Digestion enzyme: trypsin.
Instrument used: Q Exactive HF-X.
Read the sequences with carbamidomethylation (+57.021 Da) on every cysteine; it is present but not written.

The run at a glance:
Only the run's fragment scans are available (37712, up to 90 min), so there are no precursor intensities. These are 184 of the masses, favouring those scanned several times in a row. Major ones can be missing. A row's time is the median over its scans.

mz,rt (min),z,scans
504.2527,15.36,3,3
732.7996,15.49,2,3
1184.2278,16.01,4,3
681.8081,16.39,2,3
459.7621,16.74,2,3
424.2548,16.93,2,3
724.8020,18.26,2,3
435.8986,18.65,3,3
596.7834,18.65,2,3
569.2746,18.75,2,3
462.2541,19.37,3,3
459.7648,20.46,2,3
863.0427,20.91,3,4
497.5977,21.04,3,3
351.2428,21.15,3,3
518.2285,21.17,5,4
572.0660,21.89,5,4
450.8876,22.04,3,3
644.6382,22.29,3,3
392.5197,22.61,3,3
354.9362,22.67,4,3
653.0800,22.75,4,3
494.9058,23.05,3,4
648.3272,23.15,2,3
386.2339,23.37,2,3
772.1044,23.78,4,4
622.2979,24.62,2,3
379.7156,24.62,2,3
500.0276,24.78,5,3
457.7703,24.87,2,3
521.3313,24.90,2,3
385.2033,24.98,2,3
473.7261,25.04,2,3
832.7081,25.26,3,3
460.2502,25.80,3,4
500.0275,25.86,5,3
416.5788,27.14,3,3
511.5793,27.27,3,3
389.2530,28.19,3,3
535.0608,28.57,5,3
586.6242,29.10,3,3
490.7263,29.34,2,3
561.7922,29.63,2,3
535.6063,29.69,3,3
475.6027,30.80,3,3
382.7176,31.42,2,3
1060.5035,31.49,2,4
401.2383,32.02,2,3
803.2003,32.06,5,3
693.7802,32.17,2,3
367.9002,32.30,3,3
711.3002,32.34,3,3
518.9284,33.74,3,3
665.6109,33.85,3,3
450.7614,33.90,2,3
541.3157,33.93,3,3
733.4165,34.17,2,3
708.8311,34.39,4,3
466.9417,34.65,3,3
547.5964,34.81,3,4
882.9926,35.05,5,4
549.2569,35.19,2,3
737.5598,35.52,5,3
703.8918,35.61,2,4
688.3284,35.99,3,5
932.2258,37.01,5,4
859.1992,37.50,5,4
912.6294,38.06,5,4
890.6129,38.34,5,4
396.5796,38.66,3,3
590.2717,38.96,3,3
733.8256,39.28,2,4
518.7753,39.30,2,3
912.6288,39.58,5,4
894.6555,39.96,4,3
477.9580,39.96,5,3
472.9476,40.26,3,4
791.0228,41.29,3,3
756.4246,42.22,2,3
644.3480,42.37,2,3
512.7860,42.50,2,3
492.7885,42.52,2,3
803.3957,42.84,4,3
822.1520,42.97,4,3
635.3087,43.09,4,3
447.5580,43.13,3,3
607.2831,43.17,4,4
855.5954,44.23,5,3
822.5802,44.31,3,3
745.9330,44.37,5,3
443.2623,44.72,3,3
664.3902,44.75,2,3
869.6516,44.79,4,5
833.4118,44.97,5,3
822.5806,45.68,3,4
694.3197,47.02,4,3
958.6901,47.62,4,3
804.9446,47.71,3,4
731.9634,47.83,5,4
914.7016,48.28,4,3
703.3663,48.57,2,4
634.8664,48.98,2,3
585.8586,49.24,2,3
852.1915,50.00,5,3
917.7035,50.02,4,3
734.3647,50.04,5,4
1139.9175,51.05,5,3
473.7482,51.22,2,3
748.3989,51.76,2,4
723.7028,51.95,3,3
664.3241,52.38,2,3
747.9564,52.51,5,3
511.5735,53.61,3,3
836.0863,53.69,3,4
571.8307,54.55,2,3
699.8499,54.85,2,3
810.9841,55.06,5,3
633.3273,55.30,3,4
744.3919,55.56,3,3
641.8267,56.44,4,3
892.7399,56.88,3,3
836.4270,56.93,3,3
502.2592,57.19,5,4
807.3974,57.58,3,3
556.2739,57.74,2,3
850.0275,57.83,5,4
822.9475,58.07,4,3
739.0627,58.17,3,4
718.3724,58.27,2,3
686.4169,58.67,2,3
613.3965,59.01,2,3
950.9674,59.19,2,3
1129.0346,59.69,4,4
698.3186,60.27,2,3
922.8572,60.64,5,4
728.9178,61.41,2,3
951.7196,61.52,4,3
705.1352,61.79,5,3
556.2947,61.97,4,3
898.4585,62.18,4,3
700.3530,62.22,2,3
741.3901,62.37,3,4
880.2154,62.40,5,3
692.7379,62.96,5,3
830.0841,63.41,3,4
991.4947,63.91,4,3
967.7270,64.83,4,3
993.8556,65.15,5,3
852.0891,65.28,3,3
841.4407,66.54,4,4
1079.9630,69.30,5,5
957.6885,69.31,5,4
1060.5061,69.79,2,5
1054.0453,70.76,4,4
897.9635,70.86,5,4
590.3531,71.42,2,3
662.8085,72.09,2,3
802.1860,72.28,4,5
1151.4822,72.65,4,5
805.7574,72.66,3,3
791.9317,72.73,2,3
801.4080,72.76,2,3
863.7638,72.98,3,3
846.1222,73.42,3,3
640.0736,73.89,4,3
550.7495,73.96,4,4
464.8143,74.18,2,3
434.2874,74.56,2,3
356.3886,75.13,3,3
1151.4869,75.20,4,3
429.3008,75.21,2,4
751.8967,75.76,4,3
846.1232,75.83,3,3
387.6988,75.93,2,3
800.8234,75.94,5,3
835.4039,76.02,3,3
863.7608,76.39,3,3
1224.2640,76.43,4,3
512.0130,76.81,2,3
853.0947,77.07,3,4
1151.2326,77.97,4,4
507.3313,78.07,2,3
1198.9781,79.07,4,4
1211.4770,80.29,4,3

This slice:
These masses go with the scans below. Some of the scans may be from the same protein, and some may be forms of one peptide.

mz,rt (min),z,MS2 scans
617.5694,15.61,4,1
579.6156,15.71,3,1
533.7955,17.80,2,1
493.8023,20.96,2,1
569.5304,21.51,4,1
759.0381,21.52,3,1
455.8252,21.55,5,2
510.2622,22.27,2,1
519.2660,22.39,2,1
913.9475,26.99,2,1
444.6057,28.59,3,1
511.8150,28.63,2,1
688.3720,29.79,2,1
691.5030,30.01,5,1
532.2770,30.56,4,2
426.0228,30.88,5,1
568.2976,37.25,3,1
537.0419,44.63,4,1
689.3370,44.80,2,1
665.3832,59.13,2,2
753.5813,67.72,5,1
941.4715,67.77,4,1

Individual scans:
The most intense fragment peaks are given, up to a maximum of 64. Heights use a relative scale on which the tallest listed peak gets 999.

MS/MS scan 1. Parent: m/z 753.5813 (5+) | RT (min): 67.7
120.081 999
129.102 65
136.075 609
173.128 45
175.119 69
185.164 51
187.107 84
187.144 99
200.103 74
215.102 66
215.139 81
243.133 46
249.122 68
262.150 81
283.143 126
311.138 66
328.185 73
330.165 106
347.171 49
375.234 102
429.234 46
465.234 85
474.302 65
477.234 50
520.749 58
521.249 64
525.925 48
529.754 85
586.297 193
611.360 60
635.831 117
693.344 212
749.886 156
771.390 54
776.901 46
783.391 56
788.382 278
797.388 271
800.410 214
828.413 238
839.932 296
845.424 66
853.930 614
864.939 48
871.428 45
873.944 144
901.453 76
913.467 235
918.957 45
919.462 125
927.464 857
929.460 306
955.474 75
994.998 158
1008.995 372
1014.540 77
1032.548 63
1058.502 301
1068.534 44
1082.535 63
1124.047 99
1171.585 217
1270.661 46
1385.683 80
Call: VSDAREHRQEAGLGSLFYFTLDVLETGCHVLSR isolated at M+1
Match confidence: firm
Lower-ranked matches: nothing close
Peaks accounted for:
175.119 → y1
262.150 → y2
375.234 → y3
474.302 → y4
611.360 → y5
771.390 → y6
828.413 → y7
929.460 → y8
465.234 → y8^2+
1058.502 → y9
529.754 → y9^2+
1171.585 → y10
586.297 → y10^2+
1270.661 → y11
635.831 → y11^2+
1385.683 → y12
693.344 → y12^2+
749.886 → y13^2+
800.410 → y14^2+
873.944 → y15^2+
955.474 → y16^2+
187.107 → b2
797.388 → b15^2+
853.930 → b16^2+
927.464 → b17^2+
1008.995 → b18^2+
1082.535 → b19^2+
520.749 → y9-H2O^2+
864.939 → y15-H2O^2+
788.382 → b15-H2O^2+
845.424 → b16-NH3^2+
918.957 → b17-NH3^2+
1124.047 → b20-H2O^2+
187.144 → int. TL-CO
215.102 → int. DV
215.139 → int. TL
243.133 → int. LE
249.122 → int. FT
283.143 → int. FY-CO
311.138 → int. FY
328.185 → int. LDV
330.165 → int. TLD
429.234 → int. TLDV
477.234 → int. FTLD
120.081 → immonium F
136.075 → immonium Y
521.249 → y9-H2O^2+ 13C
919.462 → b17-NH3^2+ 13C

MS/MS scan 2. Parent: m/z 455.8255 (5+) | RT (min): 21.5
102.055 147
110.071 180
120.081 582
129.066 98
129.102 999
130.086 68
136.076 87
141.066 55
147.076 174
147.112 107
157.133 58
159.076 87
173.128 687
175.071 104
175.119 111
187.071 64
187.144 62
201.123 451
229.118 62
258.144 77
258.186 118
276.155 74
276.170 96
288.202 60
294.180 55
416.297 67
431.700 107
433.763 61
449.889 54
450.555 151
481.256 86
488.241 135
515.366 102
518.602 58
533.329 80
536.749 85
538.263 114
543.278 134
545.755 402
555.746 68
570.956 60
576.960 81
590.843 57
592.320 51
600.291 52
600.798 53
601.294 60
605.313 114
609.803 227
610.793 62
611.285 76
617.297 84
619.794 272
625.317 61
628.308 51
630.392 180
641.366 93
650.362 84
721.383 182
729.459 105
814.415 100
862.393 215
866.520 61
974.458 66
Call: SLSSGDTGECTDKAHVDVKLR
Match confidence: firm
Lower-ranked matches: nothing close
Peaks accounted for:
175.119 → y1
288.202 → y2
416.297 → y3
515.366 → y4
258.186 → y4^2+
630.392 → y5
729.459 → y6
866.520 → y7
433.763 → y7^2+
533.329 → y9^2+
590.843 → y10^2+
641.366 → y11^2+
721.383 → y12^2+
481.256 → y12^3+
814.415 → y14^2+
543.278 → y14^3+
576.960 → y15^3+
201.123 → b2
173.128 → a2
102.055 → immonium E
110.071 → immonium H

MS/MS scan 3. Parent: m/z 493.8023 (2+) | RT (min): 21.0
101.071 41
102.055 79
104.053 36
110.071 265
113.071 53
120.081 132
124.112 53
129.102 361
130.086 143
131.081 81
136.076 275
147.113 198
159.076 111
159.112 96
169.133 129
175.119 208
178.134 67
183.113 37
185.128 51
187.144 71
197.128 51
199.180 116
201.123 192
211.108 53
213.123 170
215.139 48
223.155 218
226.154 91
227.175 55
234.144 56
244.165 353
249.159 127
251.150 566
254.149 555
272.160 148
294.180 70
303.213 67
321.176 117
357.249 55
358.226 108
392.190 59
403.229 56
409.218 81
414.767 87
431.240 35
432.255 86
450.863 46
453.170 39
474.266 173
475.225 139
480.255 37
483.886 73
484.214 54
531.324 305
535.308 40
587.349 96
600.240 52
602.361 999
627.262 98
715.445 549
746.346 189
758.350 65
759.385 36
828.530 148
Call: GTLLAVERK
Match confidence: firm
Lower-ranked matches: nothing close
Peaks accounted for:
147.113 → y1
303.213 → y2
432.255 → y3
531.324 → y4
602.361 → y5
715.445 → y6
358.226 → y6^2+
828.530 → y7
414.767 → y7^2+
159.076 → b2
272.160 → b3
129.102 → y1-H2O
130.086 → y1-NH3
254.149 → b3-H2O
131.081 → a2
244.165 → a3
185.128 → int. LA
187.144 → int. TL-CO
197.128 → int. TL-H2O
199.180 → int. LL-CO
215.139 → int. TL
227.175 → int. LL
102.055 → immonium E

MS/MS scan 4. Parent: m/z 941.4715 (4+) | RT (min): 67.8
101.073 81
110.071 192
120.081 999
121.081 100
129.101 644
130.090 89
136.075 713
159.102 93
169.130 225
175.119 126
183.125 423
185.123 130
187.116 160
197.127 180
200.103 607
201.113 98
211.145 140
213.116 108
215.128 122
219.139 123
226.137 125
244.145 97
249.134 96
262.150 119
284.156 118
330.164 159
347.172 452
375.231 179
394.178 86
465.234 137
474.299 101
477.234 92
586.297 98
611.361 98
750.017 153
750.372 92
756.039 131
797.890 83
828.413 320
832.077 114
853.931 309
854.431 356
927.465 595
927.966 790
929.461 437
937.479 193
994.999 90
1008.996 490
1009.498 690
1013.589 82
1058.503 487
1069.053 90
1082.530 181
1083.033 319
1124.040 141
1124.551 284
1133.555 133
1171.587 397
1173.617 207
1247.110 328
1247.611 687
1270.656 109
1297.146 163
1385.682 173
Call: VSDAREHRQEAGLGSLFYFTLDVLETGCHVLSR
Match confidence: good
Lower-ranked matches: nothing close
Peaks accounted for:
175.119 → y1
262.150 → y2
375.231 → y3
474.299 → y4
611.361 → y5
828.413 → y7
929.461 → y8
465.234 → y8^2+
1058.503 → y9
1171.587 → y10
586.297 → y10^2+
1270.656 → y11
1385.682 → y12
853.931 → b16^2+
927.465 → b17^2+
1008.996 → b18^2+
1082.530 → b19^2+
1247.110 → b22^2+
1124.040 → b20-H2O^2+
1124.551 → b20-NH3^2+
330.164 → int. TLD
477.234 → int. FTLD
110.071 → immonium H
120.081 → immonium F
136.075 → immonium Y
854.431 → b16^2+ 13C
927.966 → b17^2+ 13C
1009.498 → b18^2+ 13C
1083.033 → b19^2+ 13C
1247.611 → b22^2+ 13C

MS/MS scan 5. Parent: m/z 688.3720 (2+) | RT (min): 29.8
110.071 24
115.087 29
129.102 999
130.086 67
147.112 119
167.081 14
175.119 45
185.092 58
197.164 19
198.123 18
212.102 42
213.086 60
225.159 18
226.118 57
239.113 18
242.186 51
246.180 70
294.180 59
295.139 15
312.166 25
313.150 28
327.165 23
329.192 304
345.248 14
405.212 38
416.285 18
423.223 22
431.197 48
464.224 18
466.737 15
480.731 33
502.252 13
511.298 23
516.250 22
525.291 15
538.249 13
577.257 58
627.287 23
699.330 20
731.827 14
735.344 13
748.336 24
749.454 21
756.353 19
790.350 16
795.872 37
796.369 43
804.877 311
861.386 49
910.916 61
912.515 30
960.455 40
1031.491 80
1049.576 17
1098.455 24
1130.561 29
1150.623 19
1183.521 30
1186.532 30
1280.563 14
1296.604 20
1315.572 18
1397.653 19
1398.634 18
Call: PQTHYYAVAVVK
Match confidence: firm
Lower-ranked matches: nothing close
Peaks accounted for:
147.112 → y1
246.180 → y2
345.248 → y3
416.285 → y4
749.454 → y7
912.515 → y8
1049.576 → y9
525.291 → y9^2+
1150.623 → y10
226.118 → b2
327.165 → b3
464.224 → b4
627.287 → b5
790.350 → b6
861.386 → b7
431.197 → b7^2+
960.455 → b8
480.731 → b8^2+
1031.491 → b9
516.250 → b9^2+
1130.561 → b10
129.102 → y1-H2O
130.086 → y1-NH3
198.123 → a2
405.212 → int. YAVA
110.071 → immonium H

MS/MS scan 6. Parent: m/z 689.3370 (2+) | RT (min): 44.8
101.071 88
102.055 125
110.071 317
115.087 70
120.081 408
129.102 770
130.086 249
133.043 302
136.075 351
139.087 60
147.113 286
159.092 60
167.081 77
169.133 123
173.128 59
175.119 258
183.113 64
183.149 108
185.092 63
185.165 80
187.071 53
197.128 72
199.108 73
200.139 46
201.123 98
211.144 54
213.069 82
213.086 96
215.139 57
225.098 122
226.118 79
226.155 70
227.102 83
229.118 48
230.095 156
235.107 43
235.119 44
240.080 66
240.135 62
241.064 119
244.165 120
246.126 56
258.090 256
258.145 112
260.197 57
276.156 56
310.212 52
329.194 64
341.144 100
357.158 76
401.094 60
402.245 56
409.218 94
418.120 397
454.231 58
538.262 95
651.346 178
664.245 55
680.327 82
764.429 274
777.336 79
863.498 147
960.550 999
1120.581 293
Call: CPCPVLLEYAR
Match confidence: firm
Lower-ranked matches: nothing close
Peaks accounted for:
175.119 → y1
409.218 → y3
538.262 → y4
651.346 → y5
764.429 → y6
863.498 → y7
960.550 → y8
1120.581 → y9
258.090 → b2
418.120 → b3
240.080 → b2-H2O
133.043 → a1
230.095 → a2
680.327 → parent-H2O^2+
169.133 → int. PV-CO
197.128 → int. PV
235.107 → int. YA
310.212 → int. PVL
357.158 → int. CPV
102.055 → immonium E
136.075 → immonium Y

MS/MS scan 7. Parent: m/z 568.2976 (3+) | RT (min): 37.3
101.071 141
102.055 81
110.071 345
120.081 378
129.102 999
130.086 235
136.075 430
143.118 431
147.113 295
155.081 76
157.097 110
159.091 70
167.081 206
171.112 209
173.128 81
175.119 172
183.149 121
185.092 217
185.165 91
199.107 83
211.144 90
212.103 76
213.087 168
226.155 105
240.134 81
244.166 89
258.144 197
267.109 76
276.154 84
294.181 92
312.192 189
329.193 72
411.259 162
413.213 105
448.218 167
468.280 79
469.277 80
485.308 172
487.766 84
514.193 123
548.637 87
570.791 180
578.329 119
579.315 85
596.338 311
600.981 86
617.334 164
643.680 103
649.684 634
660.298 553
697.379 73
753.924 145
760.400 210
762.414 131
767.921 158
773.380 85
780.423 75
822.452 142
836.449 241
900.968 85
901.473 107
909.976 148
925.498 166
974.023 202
Call: AVPKGSVQYLPDWDK
Match confidence: good
Lower-ranked matches: nothing close
Peaks accounted for:
147.113 → y1
448.218 → y3
660.298 → y5
773.380 → y6
171.112 → b2
129.102 → y1-H2O
130.086 → y1-NH3
143.118 → a2
469.277 → int. PKGSV
514.193 → int. PDWD
101.071 → immonium Q
136.075 → immonium Y
159.091 → immonium W

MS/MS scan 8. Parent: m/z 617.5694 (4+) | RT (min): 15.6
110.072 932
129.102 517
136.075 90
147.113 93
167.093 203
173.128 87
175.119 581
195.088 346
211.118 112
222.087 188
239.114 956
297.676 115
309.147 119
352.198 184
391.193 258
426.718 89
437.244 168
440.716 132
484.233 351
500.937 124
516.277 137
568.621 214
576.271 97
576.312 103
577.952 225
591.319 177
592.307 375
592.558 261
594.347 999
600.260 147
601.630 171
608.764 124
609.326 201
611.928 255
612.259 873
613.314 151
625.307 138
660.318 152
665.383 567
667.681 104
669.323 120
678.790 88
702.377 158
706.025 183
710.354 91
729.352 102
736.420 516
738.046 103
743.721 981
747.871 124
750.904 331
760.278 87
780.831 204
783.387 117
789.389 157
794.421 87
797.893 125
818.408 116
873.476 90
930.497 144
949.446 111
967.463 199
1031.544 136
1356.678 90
Call: THLDRQESPSVSVTGHAAPGHKR
Match confidence: firm
Lower-ranked matches: nothing close
Peaks accounted for:
175.119 → y1
594.347 → y5
297.676 → y5^2+
665.383 → y6
736.420 → y7
873.476 → y8
437.244 → y8^2+
930.497 → y9
1031.544 → y10
516.277 → y10^2+
609.326 → y12^2+
702.377 → y14^2+
750.904 → y15^2+
500.937 → y15^3+
794.421 → y16^2+
667.681 → y19^3+
706.025 → y20^3+
743.721 → y21^3+
592.307 → y22^4+
239.114 → b2
352.198 → b3
440.716 → b7^2+
967.463 → b8
484.233 → b8^2+
576.271 → b10^2+
669.323 → b12^2+
797.893 → b15^2+
577.952 → b16^3+
601.630 → b17^3+
625.307 → b18^3+
949.446 → b8-H2O
660.318 → b12-H2O^2+
710.354 → b13-NH3^2+
789.389 → b15-NH3^2+
211.118 → a2
613.314 → parent-NH3^4+
167.093 → int. GH-CO
195.088 → int. GH
110.072 → immonium H
592.558 → y22^4+ 13C

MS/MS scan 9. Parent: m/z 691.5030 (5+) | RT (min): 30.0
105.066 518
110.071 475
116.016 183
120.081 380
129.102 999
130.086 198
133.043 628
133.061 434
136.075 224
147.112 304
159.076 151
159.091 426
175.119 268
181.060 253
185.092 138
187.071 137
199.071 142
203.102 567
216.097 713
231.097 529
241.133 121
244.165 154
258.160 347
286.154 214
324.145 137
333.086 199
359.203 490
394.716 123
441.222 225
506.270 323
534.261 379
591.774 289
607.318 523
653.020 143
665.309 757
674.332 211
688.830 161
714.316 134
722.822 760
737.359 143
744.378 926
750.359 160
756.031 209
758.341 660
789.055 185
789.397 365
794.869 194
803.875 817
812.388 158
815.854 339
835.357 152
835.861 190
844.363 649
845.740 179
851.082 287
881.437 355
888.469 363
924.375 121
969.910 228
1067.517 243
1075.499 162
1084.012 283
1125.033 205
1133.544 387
Call: TETTKEVVKSEDGSDCGDADFDWHHTFPSR
Match confidence: firm
Lower-ranked matches: nothing close
Peaks accounted for:
175.119 → y1
359.203 → y3
506.270 → y4
607.318 → y5
744.378 → y6
881.437 → y7
441.222 → y7^2+
1067.517 → y8
534.261 → y8^2+
591.774 → y9^2+
665.309 → y10^2+
722.822 → y11^2+
758.341 → y12^2+
815.854 → y13^2+
844.363 → y14^2+
924.375 → y15^2+
231.097 → b2
789.397 → b7
888.469 → b8
674.332 → b12^2+
803.875 → b15^2+
969.910 → b18^2+
835.357 → y14-H2O^2+
737.359 → b14-H2O^2+
794.869 → b15-H2O^2+
203.102 → a2
159.076 → int. DA-CO
185.092 → int. PS
187.071 → int. DA
324.145 → int. WH
333.086 → int. DCG
110.071 → immonium H
120.081 → immonium F
133.043 → immonium C(cam)
159.091 → immonium W
835.861 → y14-H2O^2+ 13C

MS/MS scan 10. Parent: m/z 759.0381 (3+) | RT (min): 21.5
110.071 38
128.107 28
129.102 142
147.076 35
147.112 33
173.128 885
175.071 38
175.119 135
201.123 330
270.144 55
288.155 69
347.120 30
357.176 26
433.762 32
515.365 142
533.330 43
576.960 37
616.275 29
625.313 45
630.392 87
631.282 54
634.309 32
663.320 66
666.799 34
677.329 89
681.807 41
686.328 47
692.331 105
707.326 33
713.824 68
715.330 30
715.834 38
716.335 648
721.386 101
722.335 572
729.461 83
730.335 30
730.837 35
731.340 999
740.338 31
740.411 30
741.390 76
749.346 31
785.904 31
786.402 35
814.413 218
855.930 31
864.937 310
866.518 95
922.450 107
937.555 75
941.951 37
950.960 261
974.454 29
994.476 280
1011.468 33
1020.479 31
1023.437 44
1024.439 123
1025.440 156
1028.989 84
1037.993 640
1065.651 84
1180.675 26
Same neutral mass as scan 2, at another charge and at about the same time. Recurring here: that scan's y4, y5, y6, y7, y7^2+, y9^2+, y12^2+ and y14^2+.
Call: SLSSGDTGECTDKAHVDVKLR
Match confidence: firm
Lower-ranked matches: nothing close
Peaks accounted for:
175.119 → y1
515.365 → y4
630.392 → y5
729.461 → y6
866.518 → y7
433.762 → y7^2+
937.555 → y8
1065.651 → y9
533.330 → y9^2+
1180.675 → y10
721.386 → y12^2+
785.904 → y13^2+
814.413 → y14^2+
864.937 → y15^2+
922.450 → y16^2+
950.960 → y17^2+
994.476 → y18^2+
663.320 → y18^3+
1037.993 → y19^2+
692.331 → y19^3+
201.123 → b2
288.155 → b3
855.930 → y15-H2O^2+
941.951 → y17-H2O^2+
1028.989 → y19-H2O^2+
270.144 → b3-H2O
357.176 → b4-H2O
173.128 → a2
147.076 → int. SS-CO
175.071 → int. SS
347.120 → int. SSGD
110.071 → immonium H
786.402 → y13^2+ 13C

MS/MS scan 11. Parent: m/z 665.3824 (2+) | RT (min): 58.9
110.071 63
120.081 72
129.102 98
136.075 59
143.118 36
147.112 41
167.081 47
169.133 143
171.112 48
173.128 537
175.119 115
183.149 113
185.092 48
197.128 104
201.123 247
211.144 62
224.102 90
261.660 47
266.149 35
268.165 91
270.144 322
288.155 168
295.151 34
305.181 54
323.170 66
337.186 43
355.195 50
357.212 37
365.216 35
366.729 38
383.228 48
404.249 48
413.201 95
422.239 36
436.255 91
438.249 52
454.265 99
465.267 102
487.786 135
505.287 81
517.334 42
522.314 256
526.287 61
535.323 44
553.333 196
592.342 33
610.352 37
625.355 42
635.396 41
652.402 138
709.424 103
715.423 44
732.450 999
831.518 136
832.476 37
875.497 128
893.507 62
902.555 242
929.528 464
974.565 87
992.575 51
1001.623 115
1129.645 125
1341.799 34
Call: SISLPSLDLVSAK
Match confidence: firm
Lower-ranked matches: nothing close
Peaks accounted for:
147.112 → y1
305.181 → y3
404.249 → y4
517.334 → y5
832.476 → y8
929.528 → y9
465.267 → y9^2+
1129.645 → y11
201.123 → b2
288.155 → b3
129.102 → y1-H2O
270.144 → b3-H2O
383.228 → b4-H2O
173.128 → a2
413.201 → int. PSLD
526.287 → int. PSLDL
625.355 → int. PSLDLV

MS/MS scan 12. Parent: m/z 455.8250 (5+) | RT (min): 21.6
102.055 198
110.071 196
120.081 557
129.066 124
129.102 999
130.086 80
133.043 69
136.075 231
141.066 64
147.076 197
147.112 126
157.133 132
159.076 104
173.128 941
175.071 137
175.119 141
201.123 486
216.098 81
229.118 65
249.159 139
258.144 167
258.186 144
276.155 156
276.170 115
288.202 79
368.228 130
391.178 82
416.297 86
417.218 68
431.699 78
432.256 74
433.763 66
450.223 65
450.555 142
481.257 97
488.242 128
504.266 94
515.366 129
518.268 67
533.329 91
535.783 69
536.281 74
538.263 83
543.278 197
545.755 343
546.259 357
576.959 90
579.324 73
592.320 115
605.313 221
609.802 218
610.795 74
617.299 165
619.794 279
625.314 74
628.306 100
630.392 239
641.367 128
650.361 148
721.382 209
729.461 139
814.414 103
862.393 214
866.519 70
The same precursor as scan 2 and at about the same time. The peaks in common include that scan's y7^2+, y9^2+, y11^2+, y12^2+, y12^3+, y14^2+, y14^3+ and y15^3+.
Call: SLSSGDTGECTDKAHVDVKLR
Match confidence: firm
Lower-ranked matches: nothing close
Peaks accounted for:
175.119 → y1
288.202 → y2
416.297 → y3
515.366 → y4
258.186 → y4^2+
630.392 → y5
729.461 → y6
866.519 → y7
433.763 → y7^2+
533.329 → y9^2+
641.367 → y11^2+
721.382 → y12^2+
481.257 → y12^3+
814.414 → y14^2+
543.278 → y14^3+
576.959 → y15^3+
201.123 → b2
173.128 → a2
102.055 → immonium E
110.071 → immonium H
133.043 → immonium C(cam)

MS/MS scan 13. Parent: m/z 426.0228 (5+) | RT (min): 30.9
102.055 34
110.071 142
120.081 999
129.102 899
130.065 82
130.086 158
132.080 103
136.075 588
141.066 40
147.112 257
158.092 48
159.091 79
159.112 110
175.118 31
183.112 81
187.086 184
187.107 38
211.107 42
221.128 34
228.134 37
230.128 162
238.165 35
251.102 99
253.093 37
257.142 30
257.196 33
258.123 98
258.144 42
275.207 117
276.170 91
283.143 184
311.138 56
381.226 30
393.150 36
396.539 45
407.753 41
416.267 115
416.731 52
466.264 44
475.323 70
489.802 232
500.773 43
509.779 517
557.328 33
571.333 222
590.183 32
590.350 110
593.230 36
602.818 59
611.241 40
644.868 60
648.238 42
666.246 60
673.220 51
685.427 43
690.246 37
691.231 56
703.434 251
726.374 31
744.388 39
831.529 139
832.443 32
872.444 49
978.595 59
Call: LNAEHDGTFYFKIDTVKK
Match confidence: firm
Lower-ranked matches: nothing close
Peaks accounted for:
147.112 → y1
275.207 → y2
475.323 → y4
238.165 → y4^2+
159.112 → y4^3+
590.350 → y5
703.434 → y6
831.529 → y7
416.267 → y7^2+
978.595 → y8
489.802 → y8^2+
571.333 → y9^2+
381.226 → y9^3+
644.868 → y10^2+
228.134 → b2
283.143 → b5^2+
129.102 → y1-H2O
130.086 → y1-NH3
257.196 → y2-H2O
685.427 → y6-H2O
407.753 → y7-NH3^2+
211.107 → b2-NH3
253.093 → int. HD
276.170 → int. FK
311.138 → int. FY
102.055 → immonium E
110.071 → immonium H
120.081 → immonium F
136.075 → immonium Y

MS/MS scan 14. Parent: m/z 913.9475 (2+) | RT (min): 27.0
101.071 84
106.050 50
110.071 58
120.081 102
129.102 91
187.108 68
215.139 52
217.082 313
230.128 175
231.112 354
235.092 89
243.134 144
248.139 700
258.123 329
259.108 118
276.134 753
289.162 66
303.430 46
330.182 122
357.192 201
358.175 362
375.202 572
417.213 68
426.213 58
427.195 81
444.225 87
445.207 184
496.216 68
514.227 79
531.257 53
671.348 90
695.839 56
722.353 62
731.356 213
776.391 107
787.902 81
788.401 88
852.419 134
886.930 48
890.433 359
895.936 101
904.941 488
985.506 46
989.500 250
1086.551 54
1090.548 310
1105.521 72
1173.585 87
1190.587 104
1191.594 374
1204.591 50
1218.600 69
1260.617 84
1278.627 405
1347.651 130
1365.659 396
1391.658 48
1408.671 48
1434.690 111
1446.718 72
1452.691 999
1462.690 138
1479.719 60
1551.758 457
Call: QFVSSSTTVNRGGSAIES
Match confidence: firm
Lower-ranked matches: nothing close
Peaks accounted for:
106.050 → y1
235.092 → y2
776.391 → y8
890.433 → y9
989.500 → y10
1090.548 → y11
1191.594 → y12
1278.627 → y13
1365.659 → y14
1452.691 → y15
1551.758 → y16
276.134 → b2
375.202 → b3
1408.671 → b14
1479.719 → b15
217.082 → y2-H2O
1173.585 → y12-H2O
1260.617 → y13-H2O
1347.651 → y14-H2O
1434.690 → y15-H2O
258.123 → b2-H2O
259.108 → b2-NH3
357.192 → b3-H2O
358.175 → b3-NH3
444.225 → b4-H2O
445.207 → b4-NH3
531.257 → b5-H2O
1190.587 → b11-NH3
1391.658 → b14-NH3
695.839 → b14-H2O^2+
1462.690 → b15-NH3
731.356 → b15-H2O^2+
787.902 → b16-H2O^2+
852.419 → b17-H2O^2+
101.071 → a1
248.139 → a2
904.941 → parent-H2O^2+
187.108 → int. VS
215.139 → int. IE-CO
243.134 → int. IE
120.081 → immonium F
788.401 → b16-H2O^2+ 13C

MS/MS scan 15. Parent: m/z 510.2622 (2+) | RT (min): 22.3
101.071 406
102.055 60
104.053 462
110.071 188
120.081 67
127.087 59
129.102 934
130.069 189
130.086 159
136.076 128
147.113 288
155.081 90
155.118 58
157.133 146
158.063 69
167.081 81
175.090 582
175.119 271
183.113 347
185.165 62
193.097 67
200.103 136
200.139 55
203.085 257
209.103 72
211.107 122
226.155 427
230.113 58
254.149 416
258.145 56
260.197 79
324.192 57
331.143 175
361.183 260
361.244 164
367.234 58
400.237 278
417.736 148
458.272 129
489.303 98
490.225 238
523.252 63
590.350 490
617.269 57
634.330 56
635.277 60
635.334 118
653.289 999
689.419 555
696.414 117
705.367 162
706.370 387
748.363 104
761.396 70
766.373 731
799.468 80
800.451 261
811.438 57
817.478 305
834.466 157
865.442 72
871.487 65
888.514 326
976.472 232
Call: AT[Dehydrated]VIYEGER
Match confidence: good
Lower-ranked matches: nothing close
Peaks accounted for:
175.119 → y1
361.183 → y3
490.225 → y4
653.289 → y5
766.373 → y6
865.442 → y7
155.081 → b2
254.149 → b3
367.234 → b4
635.277 → y5-H2O
748.363 → y6-H2O
127.087 → a2
226.155 → a3
102.055 → immonium E
136.076 → immonium Y

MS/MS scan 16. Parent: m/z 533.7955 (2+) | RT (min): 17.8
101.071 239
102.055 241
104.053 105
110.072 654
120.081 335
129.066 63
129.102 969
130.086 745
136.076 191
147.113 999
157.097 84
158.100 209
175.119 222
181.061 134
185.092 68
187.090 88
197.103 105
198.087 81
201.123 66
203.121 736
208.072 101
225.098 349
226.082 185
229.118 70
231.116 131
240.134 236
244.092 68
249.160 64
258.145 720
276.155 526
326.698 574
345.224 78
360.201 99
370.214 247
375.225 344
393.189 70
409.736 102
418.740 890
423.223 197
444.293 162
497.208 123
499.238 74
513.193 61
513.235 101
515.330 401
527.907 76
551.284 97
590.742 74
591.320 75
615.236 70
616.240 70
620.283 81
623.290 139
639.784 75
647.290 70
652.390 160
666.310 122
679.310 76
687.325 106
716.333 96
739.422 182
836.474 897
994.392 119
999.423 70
Call: MVPSHAVVAR
Match confidence: firm
Lower-ranked matches: nothing close
Peaks accounted for:
175.119 → y1
345.224 → y3
444.293 → y4
515.330 → y5
652.390 → y6
326.698 → y6^2+
739.422 → y7
370.214 → y7^2+
836.474 → y8
418.740 → y8^2+
231.116 → b2
409.736 → y8-H2O^2+
203.121 → a2
393.189 → int. PSHA
104.053 → immonium M
110.072 → immonium H

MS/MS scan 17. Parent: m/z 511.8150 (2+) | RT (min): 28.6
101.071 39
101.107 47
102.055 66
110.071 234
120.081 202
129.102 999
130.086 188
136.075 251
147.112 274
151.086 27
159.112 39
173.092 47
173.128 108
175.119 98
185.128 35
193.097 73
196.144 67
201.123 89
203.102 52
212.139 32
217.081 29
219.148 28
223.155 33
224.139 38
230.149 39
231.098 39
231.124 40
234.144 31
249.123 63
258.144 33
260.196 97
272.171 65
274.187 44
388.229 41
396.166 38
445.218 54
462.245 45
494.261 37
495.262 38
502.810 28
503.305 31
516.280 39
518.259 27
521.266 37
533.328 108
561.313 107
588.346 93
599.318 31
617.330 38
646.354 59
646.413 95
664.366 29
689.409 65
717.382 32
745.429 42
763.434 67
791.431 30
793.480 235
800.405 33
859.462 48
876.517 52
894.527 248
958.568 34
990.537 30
Call: KTFISSVIK
Match confidence: firm
Lower-ranked matches: nothing close
Peaks accounted for:
147.112 → y1
260.196 → y2
533.328 → y5
646.413 → y6
793.480 → y7
894.527 → y8
230.149 → b2
664.366 → b6
763.434 → b7
876.517 → b8
129.102 → y1-H2O
130.086 → y1-NH3
212.139 → b2-H2O
646.354 → b6-H2O
745.429 → b7-H2O
101.107 → a1
502.810 → parent-H2O^2+
503.305 → parent-NH3^2+
120.081 → immonium F

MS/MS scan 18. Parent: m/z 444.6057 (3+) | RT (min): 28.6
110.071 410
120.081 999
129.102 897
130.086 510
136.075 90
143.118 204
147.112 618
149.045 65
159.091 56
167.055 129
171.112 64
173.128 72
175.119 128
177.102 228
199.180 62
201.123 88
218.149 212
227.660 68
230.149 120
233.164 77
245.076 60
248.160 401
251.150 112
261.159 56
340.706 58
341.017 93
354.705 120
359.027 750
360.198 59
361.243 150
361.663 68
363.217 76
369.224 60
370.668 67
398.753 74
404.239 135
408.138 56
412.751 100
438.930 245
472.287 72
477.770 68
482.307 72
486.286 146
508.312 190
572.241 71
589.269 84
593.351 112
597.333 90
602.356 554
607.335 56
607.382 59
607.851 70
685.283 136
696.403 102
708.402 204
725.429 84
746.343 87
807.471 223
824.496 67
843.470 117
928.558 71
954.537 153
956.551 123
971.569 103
Call: KTRIPEVFLTK
Match confidence: firm
Lower-ranked matches: nothing close
Peaks accounted for:
147.112 → y1
248.160 → y2
361.243 → y3
508.312 → y4
607.382 → y5
602.356 → y10^2+
230.149 → b2
725.429 → b6
363.217 → b6^2+
824.496 → b7
412.751 → b7^2+
971.569 → b8
486.286 → b8^2+
593.351 → b10^2+
129.102 → y1-H2O
130.086 → y1-NH3
360.198 → y6-NH3^2+
369.224 → b3-NH3
482.307 → b4-NH3
708.402 → b6-NH3
354.705 → b6-NH3^2+
807.471 → b7-NH3
404.239 → b7-NH3^2+
954.537 → b8-NH3
477.770 → b8-NH3^2+
438.930 → parent-NH3^3+
233.164 → int. FL-CO
261.159 → int. FL
120.081 → immonium F

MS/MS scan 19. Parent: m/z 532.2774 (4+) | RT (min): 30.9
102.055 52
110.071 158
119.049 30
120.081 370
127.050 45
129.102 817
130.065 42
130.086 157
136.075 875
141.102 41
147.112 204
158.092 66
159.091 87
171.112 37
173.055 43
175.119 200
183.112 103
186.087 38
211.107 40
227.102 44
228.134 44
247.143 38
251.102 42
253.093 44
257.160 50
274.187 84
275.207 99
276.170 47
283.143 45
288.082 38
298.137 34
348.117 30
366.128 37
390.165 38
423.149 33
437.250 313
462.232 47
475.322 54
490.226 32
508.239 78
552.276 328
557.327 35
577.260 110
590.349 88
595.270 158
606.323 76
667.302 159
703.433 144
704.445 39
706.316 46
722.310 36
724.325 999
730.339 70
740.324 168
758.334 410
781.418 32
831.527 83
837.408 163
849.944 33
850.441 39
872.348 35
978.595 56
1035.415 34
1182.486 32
The same neutral mass as scan 13, at another charge and at about the same time. The peaks in common include that scan's b5^2+, y1, y2, y4, y5, y6, y7 and y8.
Call: LNAEHDGTFYFKIDTVKK
Match confidence: firm
Lower-ranked matches: nothing close
Peaks accounted for:
147.112 → y1
275.207 → y2
475.322 → y4
590.349 → y5
703.433 → y6
831.527 → y7
978.595 → y8
781.418 → y13^2+
849.944 → y14^2+
228.134 → b2
283.143 → b5^2+
129.102 → y1-H2O
130.086 → y1-NH3
211.107 → b2-NH3
102.055 → immonium E
110.071 → immonium H
120.081 → immonium F
136.075 → immonium Y
850.441 → y14^2+ 13C
Further peaks fit a co-eluting peptide: KTYDSYLGDDYVR/3 at m/z 532.25, with y1 175.119, y2 274.187, y3 437.250, b4 508.239, y4 552.276, b5 595.270, y5 667.302, y6 724.325, b6 758.334, y7 837.408

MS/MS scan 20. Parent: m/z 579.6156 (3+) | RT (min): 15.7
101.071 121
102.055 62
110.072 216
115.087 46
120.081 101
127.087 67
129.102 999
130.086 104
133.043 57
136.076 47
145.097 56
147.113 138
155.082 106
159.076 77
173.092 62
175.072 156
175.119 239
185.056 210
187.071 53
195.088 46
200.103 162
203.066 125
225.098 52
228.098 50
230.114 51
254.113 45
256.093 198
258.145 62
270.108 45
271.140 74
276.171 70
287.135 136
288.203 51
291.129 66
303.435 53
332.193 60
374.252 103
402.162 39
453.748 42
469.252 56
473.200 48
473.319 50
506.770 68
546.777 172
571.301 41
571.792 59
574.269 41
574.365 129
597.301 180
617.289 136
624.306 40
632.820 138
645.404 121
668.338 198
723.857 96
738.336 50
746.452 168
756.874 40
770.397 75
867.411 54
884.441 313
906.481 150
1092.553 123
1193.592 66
Call: DSAQAATGECTATVAKR
Match confidence: firm
Lower-ranked matches: nothing close
Peaks accounted for:
175.119 → y1
374.252 → y3
473.319 → y4
574.365 → y5
645.404 → y6
746.452 → y7
906.481 → y8
453.748 → y8^2+
1092.553 → y10
546.777 → y10^2+
1193.592 → y11
597.301 → y11^2+
632.820 → y12^2+
668.338 → y13^2+
203.066 → b2
402.162 → b4
473.200 → b5
624.306 → y12-NH3^2+
723.857 → y14-NH3^2+
185.056 → b2-H2O
256.093 → b3-H2O
175.072 → a2
230.114 → int. ATG
271.140 → int. AQA
287.135 → int. SAQ
101.071 → immonium Q
102.055 → immonium E
133.043 → immonium C(cam)
Further peaks fit a co-eluting peptide: FKNGMLHGQK/2 at m/z 580.31, with y1 147.113, b2 276.171, y3 332.193, y4 469.252, y7 770.397, y8 884.441

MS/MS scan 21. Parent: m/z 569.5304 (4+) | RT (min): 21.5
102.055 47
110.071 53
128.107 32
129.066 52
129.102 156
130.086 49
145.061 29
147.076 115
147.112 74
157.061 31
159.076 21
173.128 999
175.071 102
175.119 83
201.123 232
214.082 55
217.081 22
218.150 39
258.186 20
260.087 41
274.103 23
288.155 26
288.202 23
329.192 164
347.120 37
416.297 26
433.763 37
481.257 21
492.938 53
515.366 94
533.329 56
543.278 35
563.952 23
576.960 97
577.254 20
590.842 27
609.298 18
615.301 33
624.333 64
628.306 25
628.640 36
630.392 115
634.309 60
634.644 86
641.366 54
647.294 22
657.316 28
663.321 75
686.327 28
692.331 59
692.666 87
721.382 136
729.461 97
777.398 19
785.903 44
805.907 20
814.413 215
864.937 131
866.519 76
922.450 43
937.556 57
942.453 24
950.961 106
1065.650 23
The same neutral mass as scan 10, at another charge and at about the same time. The peaks in common include scan 10's y12^2+, y13^2+, y14^2+, y15^2+, y16^2+, y17^2+, y18^3+ and y19^3+.
Call: SLSSGDTGECTDKAHVDVKLR
Match confidence: firm
Lower-ranked matches: nothing close
Peaks accounted for:
175.119 → y1
288.202 → y2
416.297 → y3
515.366 → y4
258.186 → y4^2+
630.392 → y5
729.461 → y6
866.519 → y7
433.763 → y7^2+
937.556 → y8
1065.650 → y9
533.329 → y9^2+
590.842 → y10^2+
641.366 → y11^2+
721.382 → y12^2+
481.257 → y12^3+
785.903 → y13^2+
814.413 → y14^2+
543.278 → y14^3+
864.937 → y15^2+
576.960 → y15^3+
922.450 → y16^2+
615.301 → y16^3+
950.961 → y17^2+
634.309 → y17^3+
663.321 → y18^3+
692.331 → y19^3+
201.123 → b2
288.155 → b3
805.907 → y14-NH3^2+
942.453 → y17-NH3^2+
173.128 → a2
145.061 → int. SG
147.076 → int. SS-CO
157.061 → int. SS-H2O
159.076 → int. TG
175.071 → int. SS
217.081 → int. DT
260.087 → int. SGD
274.103 → int. GDT
347.120 → int. SSGD
102.055 → immonium E
110.071 → immonium H
634.644 → y17^3+ 13C
692.666 → y19^3+ 13C

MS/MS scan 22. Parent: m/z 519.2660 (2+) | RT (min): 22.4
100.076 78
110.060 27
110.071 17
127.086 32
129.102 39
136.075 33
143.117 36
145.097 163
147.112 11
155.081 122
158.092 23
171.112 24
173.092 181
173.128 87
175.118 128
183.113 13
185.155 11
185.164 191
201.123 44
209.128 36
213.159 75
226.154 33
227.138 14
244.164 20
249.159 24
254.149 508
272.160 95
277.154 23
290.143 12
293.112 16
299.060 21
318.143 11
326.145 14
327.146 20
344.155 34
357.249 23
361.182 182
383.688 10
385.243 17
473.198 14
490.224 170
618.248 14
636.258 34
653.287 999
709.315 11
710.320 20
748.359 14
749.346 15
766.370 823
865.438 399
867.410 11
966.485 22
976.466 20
Compared with scan 15, the neutral mass is about 18.01 Da heavier. Recurring here: that scan's y1, y3, y4, y5, y6 and y7. Shifted by that mass: that scan's b2 to 173.092, b3 to 272.160, b4 to 385.243.
Call: ATVIYEGER
Match confidence: firm
Lower-ranked matches: nothing close
Peaks accounted for:
175.118 → y1
361.182 → y3
490.224 → y4
653.287 → y5
327.146 → y5^2+
766.370 → y6
383.688 → y6^2+
865.438 → y7
966.485 → y8
173.092 → b2
272.160 → b3
385.243 → b4
158.092 → y1-NH3
344.155 → y3-NH3
473.198 → y4-NH3
636.258 → y5-NH3
318.143 → y5-H2O^2+
748.359 → y6-H2O
749.346 → y6-NH3
155.081 → b2-H2O
254.149 → b3-H2O
145.097 → a2
244.164 → a3
357.249 → a4
173.128 → int. TV-CO
183.113 → int. TV-H2O
185.164 → int. VI-CO
201.123 → int. TV
213.159 → int. VI
249.159 → int. IY-CO
277.154 → int. IY
293.112 → int. YE
136.075 → immonium Y

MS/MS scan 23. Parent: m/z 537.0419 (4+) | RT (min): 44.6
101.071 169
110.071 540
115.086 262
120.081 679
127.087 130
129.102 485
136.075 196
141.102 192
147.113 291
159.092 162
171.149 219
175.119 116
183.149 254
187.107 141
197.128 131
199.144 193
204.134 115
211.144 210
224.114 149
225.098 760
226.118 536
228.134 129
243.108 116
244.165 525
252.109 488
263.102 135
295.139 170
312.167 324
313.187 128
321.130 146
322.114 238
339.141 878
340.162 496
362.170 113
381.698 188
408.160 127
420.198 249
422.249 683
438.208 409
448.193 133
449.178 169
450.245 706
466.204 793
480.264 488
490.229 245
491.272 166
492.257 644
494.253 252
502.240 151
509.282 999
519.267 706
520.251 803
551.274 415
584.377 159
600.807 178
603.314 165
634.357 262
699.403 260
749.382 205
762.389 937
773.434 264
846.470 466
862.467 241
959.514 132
Call: VVNHSPQPQNVVFDVQIPK
Match confidence: firm
Lower-ranked matches: nothing close
Peaks accounted for:
147.113 → y1
244.165 → y2
584.377 → y5
699.403 → y6
846.470 → y7
199.144 → b2
313.187 → b3
450.245 → b4
762.389 → b7
381.698 → b7^2+
494.253 → b9^2+
551.274 → b10^2+
600.807 → b11^2+
129.102 → y1-H2O
519.267 → b5-H2O
520.251 → b5-NH3
171.149 → a2
422.249 → a4
321.130 → int. NHS-H2O
339.141 → int. NHS
340.162 → int. PQN
362.170 → int. VFD
438.208 → int. VNHS
490.229 → int. FDVQ
101.071 → immonium Q
110.071 → immonium H
120.081 → immonium F

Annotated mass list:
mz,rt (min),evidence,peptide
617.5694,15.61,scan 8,THLDRQESPSVSVTGHAAPGHKR
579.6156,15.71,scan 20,DSAQAATGECTATVAKR
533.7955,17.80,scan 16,MVPSHAVVAR
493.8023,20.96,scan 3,GTLLAVERK
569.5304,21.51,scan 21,SLSSGDTGECTDKAHVDVKLR
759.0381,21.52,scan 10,SLSSGDTGECTDKAHVDVKLR
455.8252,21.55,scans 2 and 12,SLSSGDTGECTDKAHVDVKLR
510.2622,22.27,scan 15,AT[Dehydrated]VIYEGER
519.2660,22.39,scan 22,ATVIYEGER
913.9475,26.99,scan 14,QFVSSSTTVNRGGSAIES
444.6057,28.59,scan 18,KTRIPEVFLTK
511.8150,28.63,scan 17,KTFISSVIK
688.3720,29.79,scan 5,PQTHYYAVAVVK
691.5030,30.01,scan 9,TETTKEVVKSEDGSDCGDADFDWHHTFPSR
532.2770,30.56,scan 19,LNAEHDGTFYFKIDTVKK
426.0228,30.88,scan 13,LNAEHDGTFYFKIDTVKK
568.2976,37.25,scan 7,AVPKGSVQYLPDWDK
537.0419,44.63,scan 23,VVNHSPQPQNVVFDVQIPK
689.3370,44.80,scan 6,CPCPVLLEYAR
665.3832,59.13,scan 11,SISLPSLDLVSAK
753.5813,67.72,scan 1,VSDAREHRQEAGLGSLFYFTLDVLETGCHVLSR isolated at M+1
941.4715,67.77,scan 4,VSDAREHRQEAGLGSLFYFTLDVLETGCHVLSR